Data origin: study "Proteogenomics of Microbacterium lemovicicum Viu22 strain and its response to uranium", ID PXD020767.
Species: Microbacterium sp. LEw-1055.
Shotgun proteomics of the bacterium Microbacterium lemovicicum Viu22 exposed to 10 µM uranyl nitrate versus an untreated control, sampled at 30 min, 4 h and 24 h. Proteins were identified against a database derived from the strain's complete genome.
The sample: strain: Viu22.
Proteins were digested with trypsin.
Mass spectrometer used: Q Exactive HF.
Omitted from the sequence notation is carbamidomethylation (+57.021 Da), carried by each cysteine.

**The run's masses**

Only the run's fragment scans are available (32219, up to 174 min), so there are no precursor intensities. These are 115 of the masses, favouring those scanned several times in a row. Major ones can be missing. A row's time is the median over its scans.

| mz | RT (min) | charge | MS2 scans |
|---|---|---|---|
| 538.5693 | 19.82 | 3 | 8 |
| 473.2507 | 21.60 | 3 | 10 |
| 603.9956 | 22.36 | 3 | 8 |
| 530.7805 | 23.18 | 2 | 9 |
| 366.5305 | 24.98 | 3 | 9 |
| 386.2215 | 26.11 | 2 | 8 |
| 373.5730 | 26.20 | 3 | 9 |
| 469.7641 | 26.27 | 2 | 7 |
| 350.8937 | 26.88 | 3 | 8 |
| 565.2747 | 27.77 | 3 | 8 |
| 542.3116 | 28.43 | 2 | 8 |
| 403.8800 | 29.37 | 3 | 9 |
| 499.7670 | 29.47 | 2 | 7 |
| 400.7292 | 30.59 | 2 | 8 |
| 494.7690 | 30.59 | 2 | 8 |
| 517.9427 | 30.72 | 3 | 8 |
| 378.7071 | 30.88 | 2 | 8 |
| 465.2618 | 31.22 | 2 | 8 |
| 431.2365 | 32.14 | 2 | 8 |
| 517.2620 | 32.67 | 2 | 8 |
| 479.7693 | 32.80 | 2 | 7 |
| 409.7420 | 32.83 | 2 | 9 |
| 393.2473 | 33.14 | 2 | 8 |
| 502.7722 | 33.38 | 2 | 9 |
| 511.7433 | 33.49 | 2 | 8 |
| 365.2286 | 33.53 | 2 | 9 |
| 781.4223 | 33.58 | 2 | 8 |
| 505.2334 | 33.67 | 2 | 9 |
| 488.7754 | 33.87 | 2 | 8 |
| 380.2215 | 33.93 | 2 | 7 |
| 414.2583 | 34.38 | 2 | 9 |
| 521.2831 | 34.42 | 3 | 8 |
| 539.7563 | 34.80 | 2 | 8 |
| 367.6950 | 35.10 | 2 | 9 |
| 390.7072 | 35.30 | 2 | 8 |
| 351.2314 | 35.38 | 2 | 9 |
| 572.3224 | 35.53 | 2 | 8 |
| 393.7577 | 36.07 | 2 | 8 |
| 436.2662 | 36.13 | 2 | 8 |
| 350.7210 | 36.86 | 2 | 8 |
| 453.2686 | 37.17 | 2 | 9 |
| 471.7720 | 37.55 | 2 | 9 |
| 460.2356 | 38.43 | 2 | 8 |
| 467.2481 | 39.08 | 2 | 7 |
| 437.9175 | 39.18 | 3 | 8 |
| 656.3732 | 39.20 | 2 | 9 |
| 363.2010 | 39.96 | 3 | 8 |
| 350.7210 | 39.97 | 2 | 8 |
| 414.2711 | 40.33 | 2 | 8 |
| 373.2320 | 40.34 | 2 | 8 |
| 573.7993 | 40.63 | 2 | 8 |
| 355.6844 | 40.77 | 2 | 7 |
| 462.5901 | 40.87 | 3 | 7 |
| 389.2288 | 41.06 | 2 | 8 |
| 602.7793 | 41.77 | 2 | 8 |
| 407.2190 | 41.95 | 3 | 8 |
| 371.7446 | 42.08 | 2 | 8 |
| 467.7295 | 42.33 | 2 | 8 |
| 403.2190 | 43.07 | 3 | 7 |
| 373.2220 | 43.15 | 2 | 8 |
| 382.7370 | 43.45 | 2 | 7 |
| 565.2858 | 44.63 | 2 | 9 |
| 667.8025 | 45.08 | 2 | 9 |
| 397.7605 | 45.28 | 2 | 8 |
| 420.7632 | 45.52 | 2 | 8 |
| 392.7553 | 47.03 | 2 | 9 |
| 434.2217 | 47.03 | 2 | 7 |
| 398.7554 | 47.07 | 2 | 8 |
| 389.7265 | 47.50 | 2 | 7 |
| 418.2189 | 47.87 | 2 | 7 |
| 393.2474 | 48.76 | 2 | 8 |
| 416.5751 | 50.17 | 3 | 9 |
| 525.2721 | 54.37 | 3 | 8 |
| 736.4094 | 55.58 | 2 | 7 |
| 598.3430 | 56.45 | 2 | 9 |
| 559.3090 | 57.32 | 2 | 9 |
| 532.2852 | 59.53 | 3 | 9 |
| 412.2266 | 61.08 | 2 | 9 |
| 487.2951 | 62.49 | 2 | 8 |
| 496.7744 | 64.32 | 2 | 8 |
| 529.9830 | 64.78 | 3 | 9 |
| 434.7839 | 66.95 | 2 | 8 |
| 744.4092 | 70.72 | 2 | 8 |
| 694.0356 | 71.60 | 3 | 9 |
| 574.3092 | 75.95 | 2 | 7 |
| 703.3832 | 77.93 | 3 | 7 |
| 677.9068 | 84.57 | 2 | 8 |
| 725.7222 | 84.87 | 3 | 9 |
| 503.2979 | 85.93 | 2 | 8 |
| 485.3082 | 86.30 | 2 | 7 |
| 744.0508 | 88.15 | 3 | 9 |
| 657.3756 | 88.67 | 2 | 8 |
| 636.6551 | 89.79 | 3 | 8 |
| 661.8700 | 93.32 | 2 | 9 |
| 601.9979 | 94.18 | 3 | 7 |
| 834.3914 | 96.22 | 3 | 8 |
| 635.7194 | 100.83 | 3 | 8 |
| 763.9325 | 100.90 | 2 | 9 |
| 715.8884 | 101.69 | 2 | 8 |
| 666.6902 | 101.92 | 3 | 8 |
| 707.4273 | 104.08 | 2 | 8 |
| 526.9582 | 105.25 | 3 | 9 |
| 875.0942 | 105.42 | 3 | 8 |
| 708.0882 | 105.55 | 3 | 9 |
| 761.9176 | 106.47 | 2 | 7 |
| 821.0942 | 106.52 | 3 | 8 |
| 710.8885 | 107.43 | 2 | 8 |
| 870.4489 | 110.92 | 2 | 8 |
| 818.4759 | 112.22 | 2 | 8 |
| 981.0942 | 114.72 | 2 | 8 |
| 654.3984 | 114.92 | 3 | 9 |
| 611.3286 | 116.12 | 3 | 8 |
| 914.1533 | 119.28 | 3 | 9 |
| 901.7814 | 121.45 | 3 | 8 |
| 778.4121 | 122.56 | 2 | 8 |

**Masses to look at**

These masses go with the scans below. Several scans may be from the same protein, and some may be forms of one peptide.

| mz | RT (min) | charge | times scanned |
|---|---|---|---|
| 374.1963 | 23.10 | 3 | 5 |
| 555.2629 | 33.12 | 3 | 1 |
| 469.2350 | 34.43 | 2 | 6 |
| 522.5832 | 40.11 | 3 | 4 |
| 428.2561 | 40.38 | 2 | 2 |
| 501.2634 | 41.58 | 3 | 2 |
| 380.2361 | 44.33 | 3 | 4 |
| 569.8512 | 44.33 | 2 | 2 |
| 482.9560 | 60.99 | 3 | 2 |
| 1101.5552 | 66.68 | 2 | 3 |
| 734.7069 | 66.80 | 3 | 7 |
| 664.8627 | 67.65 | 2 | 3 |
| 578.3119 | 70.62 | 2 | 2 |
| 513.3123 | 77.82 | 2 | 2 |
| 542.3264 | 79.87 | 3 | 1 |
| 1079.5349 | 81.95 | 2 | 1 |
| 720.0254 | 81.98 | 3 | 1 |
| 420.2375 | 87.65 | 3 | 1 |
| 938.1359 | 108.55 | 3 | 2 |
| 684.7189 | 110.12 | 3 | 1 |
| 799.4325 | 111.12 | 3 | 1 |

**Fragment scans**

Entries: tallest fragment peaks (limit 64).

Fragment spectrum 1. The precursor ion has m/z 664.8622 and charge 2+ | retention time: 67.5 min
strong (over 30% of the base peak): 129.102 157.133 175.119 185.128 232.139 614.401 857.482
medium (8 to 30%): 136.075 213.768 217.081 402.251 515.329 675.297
Assigned peaks:
mz,ion
175.119,y(1)+ +R
232.139,y(2)+ +G
515.329,y(5)+ +IAV
614.401,y(6)+ +V
857.482,y(9)+ +GAD
185.128,b(2)+ +AL
157.133,a(2)+
217.081,internal TD
Call: ALTDAGADVIAVGR - very high

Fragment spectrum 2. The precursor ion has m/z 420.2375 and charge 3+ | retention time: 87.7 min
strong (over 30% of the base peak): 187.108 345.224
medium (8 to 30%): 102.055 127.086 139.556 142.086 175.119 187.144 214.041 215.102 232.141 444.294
Assigned peaks:
mz,ion
175.119,y(1)+ +R
232.141,y(2)+ +G
345.224,y(3)+ +L
444.294,y(4)+ +V
215.102,b(2)+ +DV
187.108,a(2)+
102.055,imm(E)
Call: DVVTITGEVLGR - high

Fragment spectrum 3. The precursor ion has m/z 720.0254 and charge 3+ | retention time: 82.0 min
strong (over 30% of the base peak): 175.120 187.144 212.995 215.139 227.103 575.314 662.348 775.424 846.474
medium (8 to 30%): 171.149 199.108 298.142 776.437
Assigned peaks:
mz,ion
175.120,y(1)+ +R
575.314,y(5)+
662.348,y(6)+ +S
775.424,y(7)+ +L
846.474,y(8)+ +A
215.139,b(2)+ +TL
187.144,a(2)+
199.108,internal PE-CO
227.103,internal PE
298.142,internal PEA
Call: TLLNDADSAGGPEAALSGETIR - high

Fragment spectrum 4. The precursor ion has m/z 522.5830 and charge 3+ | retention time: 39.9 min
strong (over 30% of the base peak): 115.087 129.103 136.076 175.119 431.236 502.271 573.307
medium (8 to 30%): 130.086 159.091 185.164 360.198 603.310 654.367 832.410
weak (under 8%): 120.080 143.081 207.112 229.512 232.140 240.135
Assigned peaks:
mz,ion
175.119,y(1)+ +R
232.140,y(2)+ +G
360.198,y(3)+ +Q
431.236,y(4)+ +A
502.271,y(5)+ +A
573.307,y(6)+ +A
240.135,b(2)-H2O+
115.087,internal AA-CO
143.081,internal AA
136.076,imm(Y)
159.091,imm(W)
Call: EKWEQEYAAAQGR - very high

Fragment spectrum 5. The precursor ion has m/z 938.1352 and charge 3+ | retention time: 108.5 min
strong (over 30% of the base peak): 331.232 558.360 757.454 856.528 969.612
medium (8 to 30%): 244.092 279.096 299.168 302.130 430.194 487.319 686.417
Assigned peaks:
mz,ion
331.232,y(3)+ +ALK
487.319,y(5)+ +GV
558.360,y(6)+ +A
686.417,y(7)+ +Q
757.454,y(8)+ +A
856.528,y(9)+ +V
969.612,y(10)+ +I
302.130,b(3)+ +VSD
430.194,b(4)+ +Q
244.092,internal DQ
279.096,internal DY
299.168,internal VAQ
Call: VSDQIDYLTASEENDYIVAQAGVALK - high

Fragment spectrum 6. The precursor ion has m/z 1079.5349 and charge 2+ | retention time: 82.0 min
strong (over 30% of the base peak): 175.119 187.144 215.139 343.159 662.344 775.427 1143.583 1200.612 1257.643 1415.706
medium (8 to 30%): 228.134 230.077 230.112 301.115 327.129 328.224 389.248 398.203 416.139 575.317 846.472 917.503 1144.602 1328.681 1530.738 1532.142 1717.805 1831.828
The same neutral mass as scan 3, at another charge and at about the same time. The peaks in common include that scan's b(2)+, y(1)+, y(5)+, y(6)+, y(7)+ and y(8)+.
Assigned peaks:
mz,ion
175.119,y(1)+ +R
389.248,y(3)+ +TI
575.317,y(5)+ +GE
662.344,y(6)+ +S
775.427,y(7)+ +L
846.472,y(8)+ +A
917.503,y(9)+ +A
1143.583,y(11)+ +PE
1200.612,y(12)+ +G
1257.643,y(13)+ +G
1328.681,y(14)+ +A
1415.706,y(15)+ +S
1530.738,y(16)+ +D
215.139,b(2)+ +TL
328.224,b(3)+ +L
187.144,a(2)+
228.134,internal LN
230.077,internal ND
301.115,internal NDA
343.159,internal LND
416.139,internal NDAD
Call: TLLNDADSAGGPEAALSGETIR - very high

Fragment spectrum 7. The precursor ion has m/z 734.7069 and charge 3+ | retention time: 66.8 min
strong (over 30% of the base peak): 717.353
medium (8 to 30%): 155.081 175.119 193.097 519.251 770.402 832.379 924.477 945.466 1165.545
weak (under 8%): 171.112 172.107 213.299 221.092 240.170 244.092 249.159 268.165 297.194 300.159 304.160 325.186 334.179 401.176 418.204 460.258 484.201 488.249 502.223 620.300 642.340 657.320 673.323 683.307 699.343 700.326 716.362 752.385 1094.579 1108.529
Assigned peaks:
mz,ion
175.119,y(1)+ +R
304.160,y(2)+ +E
418.204,y(3)+ +N
519.251,y(4)+ +T
620.300,y(5)+ +T
717.353,y(6)+ +P
832.379,y(7)+ +D
945.466,y(8)+ +L
1108.529,y(9)+ +Y
1165.545,y(10)+ +G
171.112,b(2)+ +IG
642.340,b(6)+
770.402,b(7)+ +Q
924.477,b(9)+ +PG
1094.579,b(11)+ +LG
401.176,y(3)-NH3+
502.223,y(4)-NH3+
699.343,y(6)-H2O+
700.326,y(6)-NH3+
752.385,b(7)-H2O+
155.081,internal PG
193.097,internal GY-CO
221.092,internal GY
244.092,internal DQ
268.165,internal PGL
325.186,internal PGLG
334.179,internal LGY
488.249,internal PGLGY
Call: IGVKEDQPGLGYLDPTTNER - very high

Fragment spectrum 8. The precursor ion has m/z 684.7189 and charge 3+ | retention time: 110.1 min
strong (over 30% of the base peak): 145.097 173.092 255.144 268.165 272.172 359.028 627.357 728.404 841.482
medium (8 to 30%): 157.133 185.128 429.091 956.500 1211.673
Assigned peaks:
mz,ion
272.172,y(2)+ +PR
627.357,y(6)+
728.404,y(7)+ +T
841.482,y(8)+ +L
173.092,b(2)+ +AT
1211.673,b(11)+
255.144,y(2)-NH3+
268.165,b(3)-H2O+
145.097,a(2)+
157.133,internal LA-CO
185.128,internal LA
Call: ATLALLDRLEDLTGAQVPR - high

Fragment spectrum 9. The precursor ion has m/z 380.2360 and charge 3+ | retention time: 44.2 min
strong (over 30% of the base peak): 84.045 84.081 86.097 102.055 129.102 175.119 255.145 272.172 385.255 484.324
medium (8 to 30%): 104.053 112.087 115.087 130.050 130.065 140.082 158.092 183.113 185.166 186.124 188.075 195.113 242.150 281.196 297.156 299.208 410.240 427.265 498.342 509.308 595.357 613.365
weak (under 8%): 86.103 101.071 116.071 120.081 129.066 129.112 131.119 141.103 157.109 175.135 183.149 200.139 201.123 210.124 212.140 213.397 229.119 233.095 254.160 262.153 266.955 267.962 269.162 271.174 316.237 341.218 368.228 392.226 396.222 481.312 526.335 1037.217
Assigned peaks:
mz,ion
175.119,y(1)+ +R
272.172,y(2)+ +P
385.255,y(3)+ +L
484.324,y(4)+ +V
613.365,y(5)+ +E
186.124,b(2)+ +GK
299.208,b(3)+ +L
427.265,b(4)+ +Q
526.335,b(5)+ +V
157.109,y(1)-H2O+
158.092,y(1)-NH3+
254.160,y(2)-H2O+
255.145,y(2)-NH3+
368.228,y(3)-NH3+
595.357,y(5)-H2O+
281.196,b(3)-H2O+
141.103,b(3)-H2O++
410.240,b(4)-NH3+
509.308,b(5)-NH3+
498.342,a(5)+
201.123,internal VE-CO
229.119,internal VE
242.150,internal LQ
341.218,internal LQV
84.045,imm(E-H2O)
84.081,imm(K-NH3)
86.097,imm(L/I)
101.071,imm(Q)
102.055,imm(E)
112.087,imm(R-NH3)
129.112,imm(R)
Call: GKLQVEVLPR - very high

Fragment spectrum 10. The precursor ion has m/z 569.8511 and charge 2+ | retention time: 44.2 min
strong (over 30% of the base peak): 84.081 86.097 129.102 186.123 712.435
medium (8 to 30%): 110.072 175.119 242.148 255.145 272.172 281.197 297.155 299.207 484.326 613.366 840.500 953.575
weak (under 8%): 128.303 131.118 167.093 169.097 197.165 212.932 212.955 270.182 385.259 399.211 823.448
Same neutral mass as scan 9, at another charge and at about the same time. Recurring here: scan 9's b(2)+, b(3)+, y(1)+, y(2)+, y(3)+, y(4)+ and y(5)+.
Assigned peaks:
mz,ion
175.119,y(1)+ +R
272.172,y(2)+ +P
385.259,y(3)+ +L
484.326,y(4)+ +V
613.366,y(5)+ +E
712.435,y(6)+ +V
840.500,y(7)+ +Q
953.575,y(8)+ +L
186.123,b(2)+ +GK
299.207,b(3)+ +L
255.145,y(2)-NH3+
169.097,b(2)-NH3+
281.197,b(3)-H2O+
242.148,internal LQ
84.081,imm(K-NH3)
86.097,imm(L/I)
Call: GKLQVEVLPR - very high

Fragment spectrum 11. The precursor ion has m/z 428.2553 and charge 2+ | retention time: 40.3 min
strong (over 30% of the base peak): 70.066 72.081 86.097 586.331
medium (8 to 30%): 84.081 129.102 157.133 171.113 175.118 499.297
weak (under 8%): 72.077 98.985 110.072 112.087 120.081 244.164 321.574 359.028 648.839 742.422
Assigned peaks:
mz,ion
175.118,y(1)+ +R
499.297,y(5)+
586.331,y(6)+ +S
742.422,y(8)+ +GV
171.113,b(2)+ +LG
70.066,imm(P)
72.081,imm(V)
86.097,imm(L/I)
112.087,imm(R-NH3)
Call: LGVSGPIGR - very high

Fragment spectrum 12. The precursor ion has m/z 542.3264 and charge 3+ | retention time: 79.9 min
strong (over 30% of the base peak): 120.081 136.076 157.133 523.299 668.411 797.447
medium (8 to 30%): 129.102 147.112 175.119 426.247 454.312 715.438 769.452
Assigned peaks:
mz,ion
147.112,y(1)+ +K
715.438,y(7)+
454.312,b(4)+
668.411,b(6)+ +VD
797.447,b(7)+ +E
129.102,y(1)-H2O+
120.081,b(2)-NH3++
769.452,a(7)+
Call: RVVVVDELPTSLIGK - high

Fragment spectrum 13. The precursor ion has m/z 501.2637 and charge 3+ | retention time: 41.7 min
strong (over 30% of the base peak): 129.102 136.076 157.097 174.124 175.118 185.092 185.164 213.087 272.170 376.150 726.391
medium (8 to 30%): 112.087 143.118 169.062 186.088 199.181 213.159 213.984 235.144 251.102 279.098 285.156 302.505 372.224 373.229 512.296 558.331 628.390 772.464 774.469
Assigned peaks:
mz,ion
175.118,y(1)+ +R
272.170,y(2)+ +P
628.390,y(5)+ +VTR
157.097,b(2)+ +VG
285.156,b(3)+ +Q
512.296,y(4)-NH3+
726.391,y(6)-NH3+
129.102,a(2)+
185.092,internal PD-CO
186.088,internal GQ
213.087,internal PD
251.102,internal DY-CO
279.098,internal DY
376.150,internal PDY
112.087,imm(R-NH3)
136.076,imm(Y)
Call: VGQPDYVDVTRPR - high

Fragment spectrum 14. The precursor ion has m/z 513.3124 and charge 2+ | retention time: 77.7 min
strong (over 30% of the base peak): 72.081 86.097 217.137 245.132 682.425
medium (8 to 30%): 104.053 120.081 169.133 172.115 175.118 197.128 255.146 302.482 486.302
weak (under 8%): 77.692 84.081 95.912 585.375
Assigned peaks:
mz,ion
175.118,y(1)+ +R
486.302,y(4)+ +TLP
585.375,y(5)+ +V
682.425,y(6)+ +P
245.132,b(2)+ +ML
255.146,y(2)-NH3+
217.137,a(2)+
169.133,internal VP-CO
197.128,internal VP
72.081,imm(V)
86.097,imm(L/I)
104.053,imm(M)
Call: MLVPVTLPR - very high

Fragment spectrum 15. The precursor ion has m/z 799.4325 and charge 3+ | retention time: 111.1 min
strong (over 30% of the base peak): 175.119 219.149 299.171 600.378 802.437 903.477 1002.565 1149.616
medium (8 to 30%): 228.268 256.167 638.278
Assigned peaks:
mz,ion
175.119,y(1)+ +R
600.378,y(5)+
802.437,y(7)+ +SD
903.477,y(8)+ +T
1002.565,y(9)+ +V
1149.616,y(10)+ +F
256.167,b(3)+ +VVG
299.171,internal VGAA
Call: VVGAAPAPDGAELVFVTSDAQLLR - high

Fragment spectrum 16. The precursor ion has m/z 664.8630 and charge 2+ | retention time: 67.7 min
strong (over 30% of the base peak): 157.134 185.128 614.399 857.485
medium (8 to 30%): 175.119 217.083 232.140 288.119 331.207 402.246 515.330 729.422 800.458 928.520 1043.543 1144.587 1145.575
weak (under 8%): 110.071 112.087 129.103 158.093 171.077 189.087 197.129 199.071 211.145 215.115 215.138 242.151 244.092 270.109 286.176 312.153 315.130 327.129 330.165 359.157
The same precursor as scan 1 and at about the same time. Recurring here: that scan's b(2)+, y(1)+, y(2)+, y(5)+, y(6)+ and y(9)+.
Assigned peaks:
mz,ion
175.119,y(1)+ +R
232.140,y(2)+ +G
331.207,y(3)+ +V
402.246,y(4)+ +A
515.330,y(5)+ +I
614.399,y(6)+ +V
729.422,y(7)+ +D
800.458,y(8)+ +A
857.485,y(9)+ +G
928.520,y(10)+ +A
1043.543,y(11)+ +D
1144.587,y(12)+ +T
185.128,b(2)+ +AL
286.176,b(3)+ +T
158.093,y(1)-NH3+
215.115,y(2)-NH3+
157.134,a(2)+
189.087,internal TD-CO
197.129,internal LT-H2O
199.071,internal TD-H2O
215.138,internal LT
217.083,internal TD
244.092,internal DAG
270.109,internal TDA-H2O
288.119,internal TDA
312.153,internal LTD-H2O
315.130,internal DAGA
330.165,internal LTD
112.087,imm(R-NH3)
Call: ALTDAGADVIAVGR - very high

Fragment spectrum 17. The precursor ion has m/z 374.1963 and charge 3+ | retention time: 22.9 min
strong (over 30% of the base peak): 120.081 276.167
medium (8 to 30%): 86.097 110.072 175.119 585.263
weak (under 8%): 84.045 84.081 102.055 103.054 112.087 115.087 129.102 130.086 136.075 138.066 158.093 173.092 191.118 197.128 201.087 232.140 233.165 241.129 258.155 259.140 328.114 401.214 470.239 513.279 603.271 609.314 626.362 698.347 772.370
Assigned peaks:
mz,ion
175.119,y(1)+ +R
276.167,y(2)+ +T
603.271,y(5)+ +PDD
158.093,y(1)-NH3+
258.155,y(2)-H2O+
259.140,y(2)-NH3+
585.263,y(5)-H2O+
233.165,a(2)+
328.114,internal PDD
470.239,internal TRPD
86.097,imm(L/I)
112.087,imm(R-NH3)
120.081,imm(F)
Call: FITRPDDTR - high

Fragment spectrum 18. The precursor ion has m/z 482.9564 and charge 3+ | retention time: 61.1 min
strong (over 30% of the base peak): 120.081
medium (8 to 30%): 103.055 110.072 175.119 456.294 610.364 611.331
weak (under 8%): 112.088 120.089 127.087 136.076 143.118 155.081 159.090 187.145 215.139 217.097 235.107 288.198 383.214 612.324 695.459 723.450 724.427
Assigned peaks:
mz,ion
175.119,y(1)+ +R
383.214,y(3)+ +AH
611.331,y(5)+ +EV
456.294,b(4)+
610.364,b(6)+ +PG
723.450,b(7)+ +L
695.459,a(7)+
110.072,imm(H)
112.088,imm(R-NH3)
Call: RSLVPGLLEVAHR - very high

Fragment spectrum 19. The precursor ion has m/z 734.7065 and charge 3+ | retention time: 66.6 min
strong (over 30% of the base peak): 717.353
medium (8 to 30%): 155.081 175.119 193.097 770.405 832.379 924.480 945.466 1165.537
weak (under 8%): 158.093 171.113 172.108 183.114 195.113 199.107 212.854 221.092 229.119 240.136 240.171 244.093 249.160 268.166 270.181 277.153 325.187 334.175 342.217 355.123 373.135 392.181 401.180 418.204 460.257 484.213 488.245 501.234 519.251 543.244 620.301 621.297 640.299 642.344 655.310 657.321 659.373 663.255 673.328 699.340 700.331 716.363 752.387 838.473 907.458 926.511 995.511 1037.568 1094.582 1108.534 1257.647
The same precursor as scan 7 and at about the same time. Shared peaks include scan 7's y(3)+, y(4)+, y(5)+, y(6)+, y(7)+, y(8)+, y(9)+ and y(10)+.
Assigned peaks:
mz,ion
175.119,y(1)+ +R
418.204,y(3)+ +NE
519.251,y(4)+ +T
620.301,y(5)+ +T
717.353,y(6)+ +P
832.379,y(7)+ +D
945.466,y(8)+ +L
1108.534,y(9)+ +Y
1165.537,y(10)+ +G
171.113,b(2)+ +IG
270.181,b(3)+ +V
642.344,b(6)+ +KED
770.405,b(7)+ +Q
924.480,b(9)+ +PG
1037.568,b(10)+ +L
1094.582,b(11)+ +G
1257.647,b(12)+ +Y
158.093,y(1)-NH3+
401.180,y(3)-NH3+
699.340,y(6)-H2O+
700.331,y(6)-NH3+
752.387,b(7)-H2O+
907.458,b(9)-NH3+
155.081,internal PG
193.097,internal GY-CO
199.107,internal PT
221.092,internal GY
229.119,internal LD
244.093,internal DQ
249.160,internal YL-CO
268.166,internal PGL
277.153,internal YL
325.187,internal PGLG
334.175,internal LGY
355.123,internal EDQ-H2O
373.135,internal EDQ
392.181,internal YLD
501.234,internal KEDQ
543.244,internal PTTNE
Call: IGVKEDQPGLGYLDPTTNER - very high

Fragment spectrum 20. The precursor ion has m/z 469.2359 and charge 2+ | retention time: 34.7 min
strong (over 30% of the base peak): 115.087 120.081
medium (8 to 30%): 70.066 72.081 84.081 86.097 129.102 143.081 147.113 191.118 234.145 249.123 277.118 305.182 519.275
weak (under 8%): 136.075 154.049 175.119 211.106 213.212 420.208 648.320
Assigned peaks:
mz,ion
147.113,y(1)+ +K
234.145,y(2)+ +S
305.182,y(3)+ +A
420.208,y(4)+ +D
519.275,y(5)+ +V
648.320,y(6)+ +E
143.081,b(2)+ +AA
129.102,y(1)-H2O+
115.087,a(2)+
249.123,internal FE-CO
277.118,internal FE
72.081,imm(V)
84.081,imm(K-NH3)
120.081,imm(F)
Call: AAFEVDASK - very high

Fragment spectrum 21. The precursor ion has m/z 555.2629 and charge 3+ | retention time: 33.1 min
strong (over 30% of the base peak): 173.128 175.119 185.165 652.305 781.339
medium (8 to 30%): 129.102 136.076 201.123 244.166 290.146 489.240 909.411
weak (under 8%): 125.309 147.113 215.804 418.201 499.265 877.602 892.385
Assigned peaks: no ion series assigned
Call: none found

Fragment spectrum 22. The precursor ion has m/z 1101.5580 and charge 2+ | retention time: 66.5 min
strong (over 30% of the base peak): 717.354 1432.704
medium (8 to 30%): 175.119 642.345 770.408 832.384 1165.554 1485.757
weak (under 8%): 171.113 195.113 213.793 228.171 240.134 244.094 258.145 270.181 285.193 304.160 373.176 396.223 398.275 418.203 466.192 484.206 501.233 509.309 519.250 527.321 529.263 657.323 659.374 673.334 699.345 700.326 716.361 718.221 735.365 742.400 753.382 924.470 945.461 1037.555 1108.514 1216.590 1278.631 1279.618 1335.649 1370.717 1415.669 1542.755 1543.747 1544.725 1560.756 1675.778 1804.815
The same neutral mass as scan 7, at another charge and at about the same time. The peaks in common include that scan's y(2)+, y(3)+, y(4)+, y(6)+, y(7)+, y(8)+, y(9)+ and y(10)+.
Assigned peaks:
mz,ion
175.119,y(1)+ +R
304.160,y(2)+ +E
418.203,y(3)+ +N
519.250,y(4)+ +T
717.354,y(6)+ +PT
832.384,y(7)+ +D
945.461,y(8)+ +L
1108.514,y(9)+ +Y
1165.554,y(10)+ +G
1278.631,y(11)+ +L
1335.649,y(12)+ +G
1432.704,y(13)+ +P
1560.756,y(14)+ +Q
1675.778,y(15)+ +D
1804.815,y(16)+ +E
171.113,b(2)+ +IG
270.181,b(3)+ +V
398.275,b(4)+ +K
527.321,b(5)+ +E
642.345,b(6)+ +D
770.408,b(7)+ +Q
924.470,b(9)+ +PG
1037.555,b(10)+ +L
1370.717,b(13)+ +GYL
1485.757,b(14)+ +D
501.233,y(4)-H2O+
699.345,y(6)-H2O+
700.326,y(6)-NH3+
1415.669,y(13)-NH3+
1542.755,y(14)-H2O+
1543.747,y(14)-NH3+
509.309,b(5)-H2O+
753.382,b(7)-NH3+
228.171,internal VK
240.134,internal KE-H2O
244.094,internal DQ
258.145,internal KE
285.193,internal GVK
396.223,internal QPGL
Call: IGVKEDQPGLGYLDPTTNER - very high

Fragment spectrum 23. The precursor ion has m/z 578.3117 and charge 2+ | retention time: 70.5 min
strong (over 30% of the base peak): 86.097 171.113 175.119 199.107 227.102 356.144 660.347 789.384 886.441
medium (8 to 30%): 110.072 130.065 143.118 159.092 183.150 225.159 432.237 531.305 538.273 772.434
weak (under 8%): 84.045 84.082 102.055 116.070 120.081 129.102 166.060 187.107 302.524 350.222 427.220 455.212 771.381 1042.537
Assigned peaks:
mz,ion
175.119,y(1)+ +R
432.237,y(3)+ +AW
531.305,y(4)+ +V
660.347,y(5)+ +E
789.384,y(6)+ +E
886.441,y(7)+ +P
1042.537,y(9)+ +GV
171.113,b(2)+ +IG
771.381,y(6)-H2O+
143.118,a(2)+
199.107,internal PE-CO
227.102,internal PE
356.144,internal PEE
455.212,internal VPEE
84.045,imm(E-H2O)
86.097,imm(L/I)
102.055,imm(E)
159.092,imm(W)
Call: IGVPEEVAWR - very high

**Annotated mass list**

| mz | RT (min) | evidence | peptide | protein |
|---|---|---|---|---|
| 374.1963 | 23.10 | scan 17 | FITRPDDTR | - |
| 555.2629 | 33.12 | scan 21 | no label | - |
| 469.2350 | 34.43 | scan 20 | AAFEVDASK | - |
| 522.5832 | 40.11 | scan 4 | EKWEQEYAAAQGR | - |
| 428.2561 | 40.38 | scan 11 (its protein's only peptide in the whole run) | LGVSGPIGR | TIGR01777 family protein (A0A2T7WWL9) (rests on one peptide) |
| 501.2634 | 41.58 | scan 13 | VGQPDYVDVTRPR | - |
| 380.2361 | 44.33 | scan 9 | GKLQVEVLPR | rfbA |
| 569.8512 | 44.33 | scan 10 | GKLQVEVLPR | rfbA |
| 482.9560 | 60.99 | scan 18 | RSLVPGLLEVAHR | - |
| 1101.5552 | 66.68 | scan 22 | IGVKEDQPGLGYLDPTTNER | - |
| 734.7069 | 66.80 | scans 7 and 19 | IGVKEDQPGLGYLDPTTNER | - |
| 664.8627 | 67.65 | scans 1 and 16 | ALTDAGADVIAVGR | - |
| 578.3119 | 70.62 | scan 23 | IGVPEEVAWR | rfbA |
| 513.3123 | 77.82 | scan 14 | MLVPVTLPR | - |
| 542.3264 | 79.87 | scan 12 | RVVVVDELPTSLIGK | - |
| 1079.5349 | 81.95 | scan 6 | TLLNDADSAGGPEAALSGETIR | - |
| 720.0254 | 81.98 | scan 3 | TLLNDADSAGGPEAALSGETIR | - |
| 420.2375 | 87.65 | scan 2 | DVVTITGEVLGR | - |
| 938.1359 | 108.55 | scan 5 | VSDQIDYLTASEENDYIVAQAGVALK | - |
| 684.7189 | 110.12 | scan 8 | ATLALLDRLEDLTGAQVPR | - |
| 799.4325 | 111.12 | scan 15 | VVGAAPAPDGAELVFVTSDAQLLR | - |

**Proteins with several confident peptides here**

- Scans 9, 10 and 23: 2 peptides of Glucose-1-phosphate thymidylyltransferase (rfbA, A0A2T7WXP7, Microbacterium testaceum). These scans cover residues 207-216 and 247-256 of its 290 residues.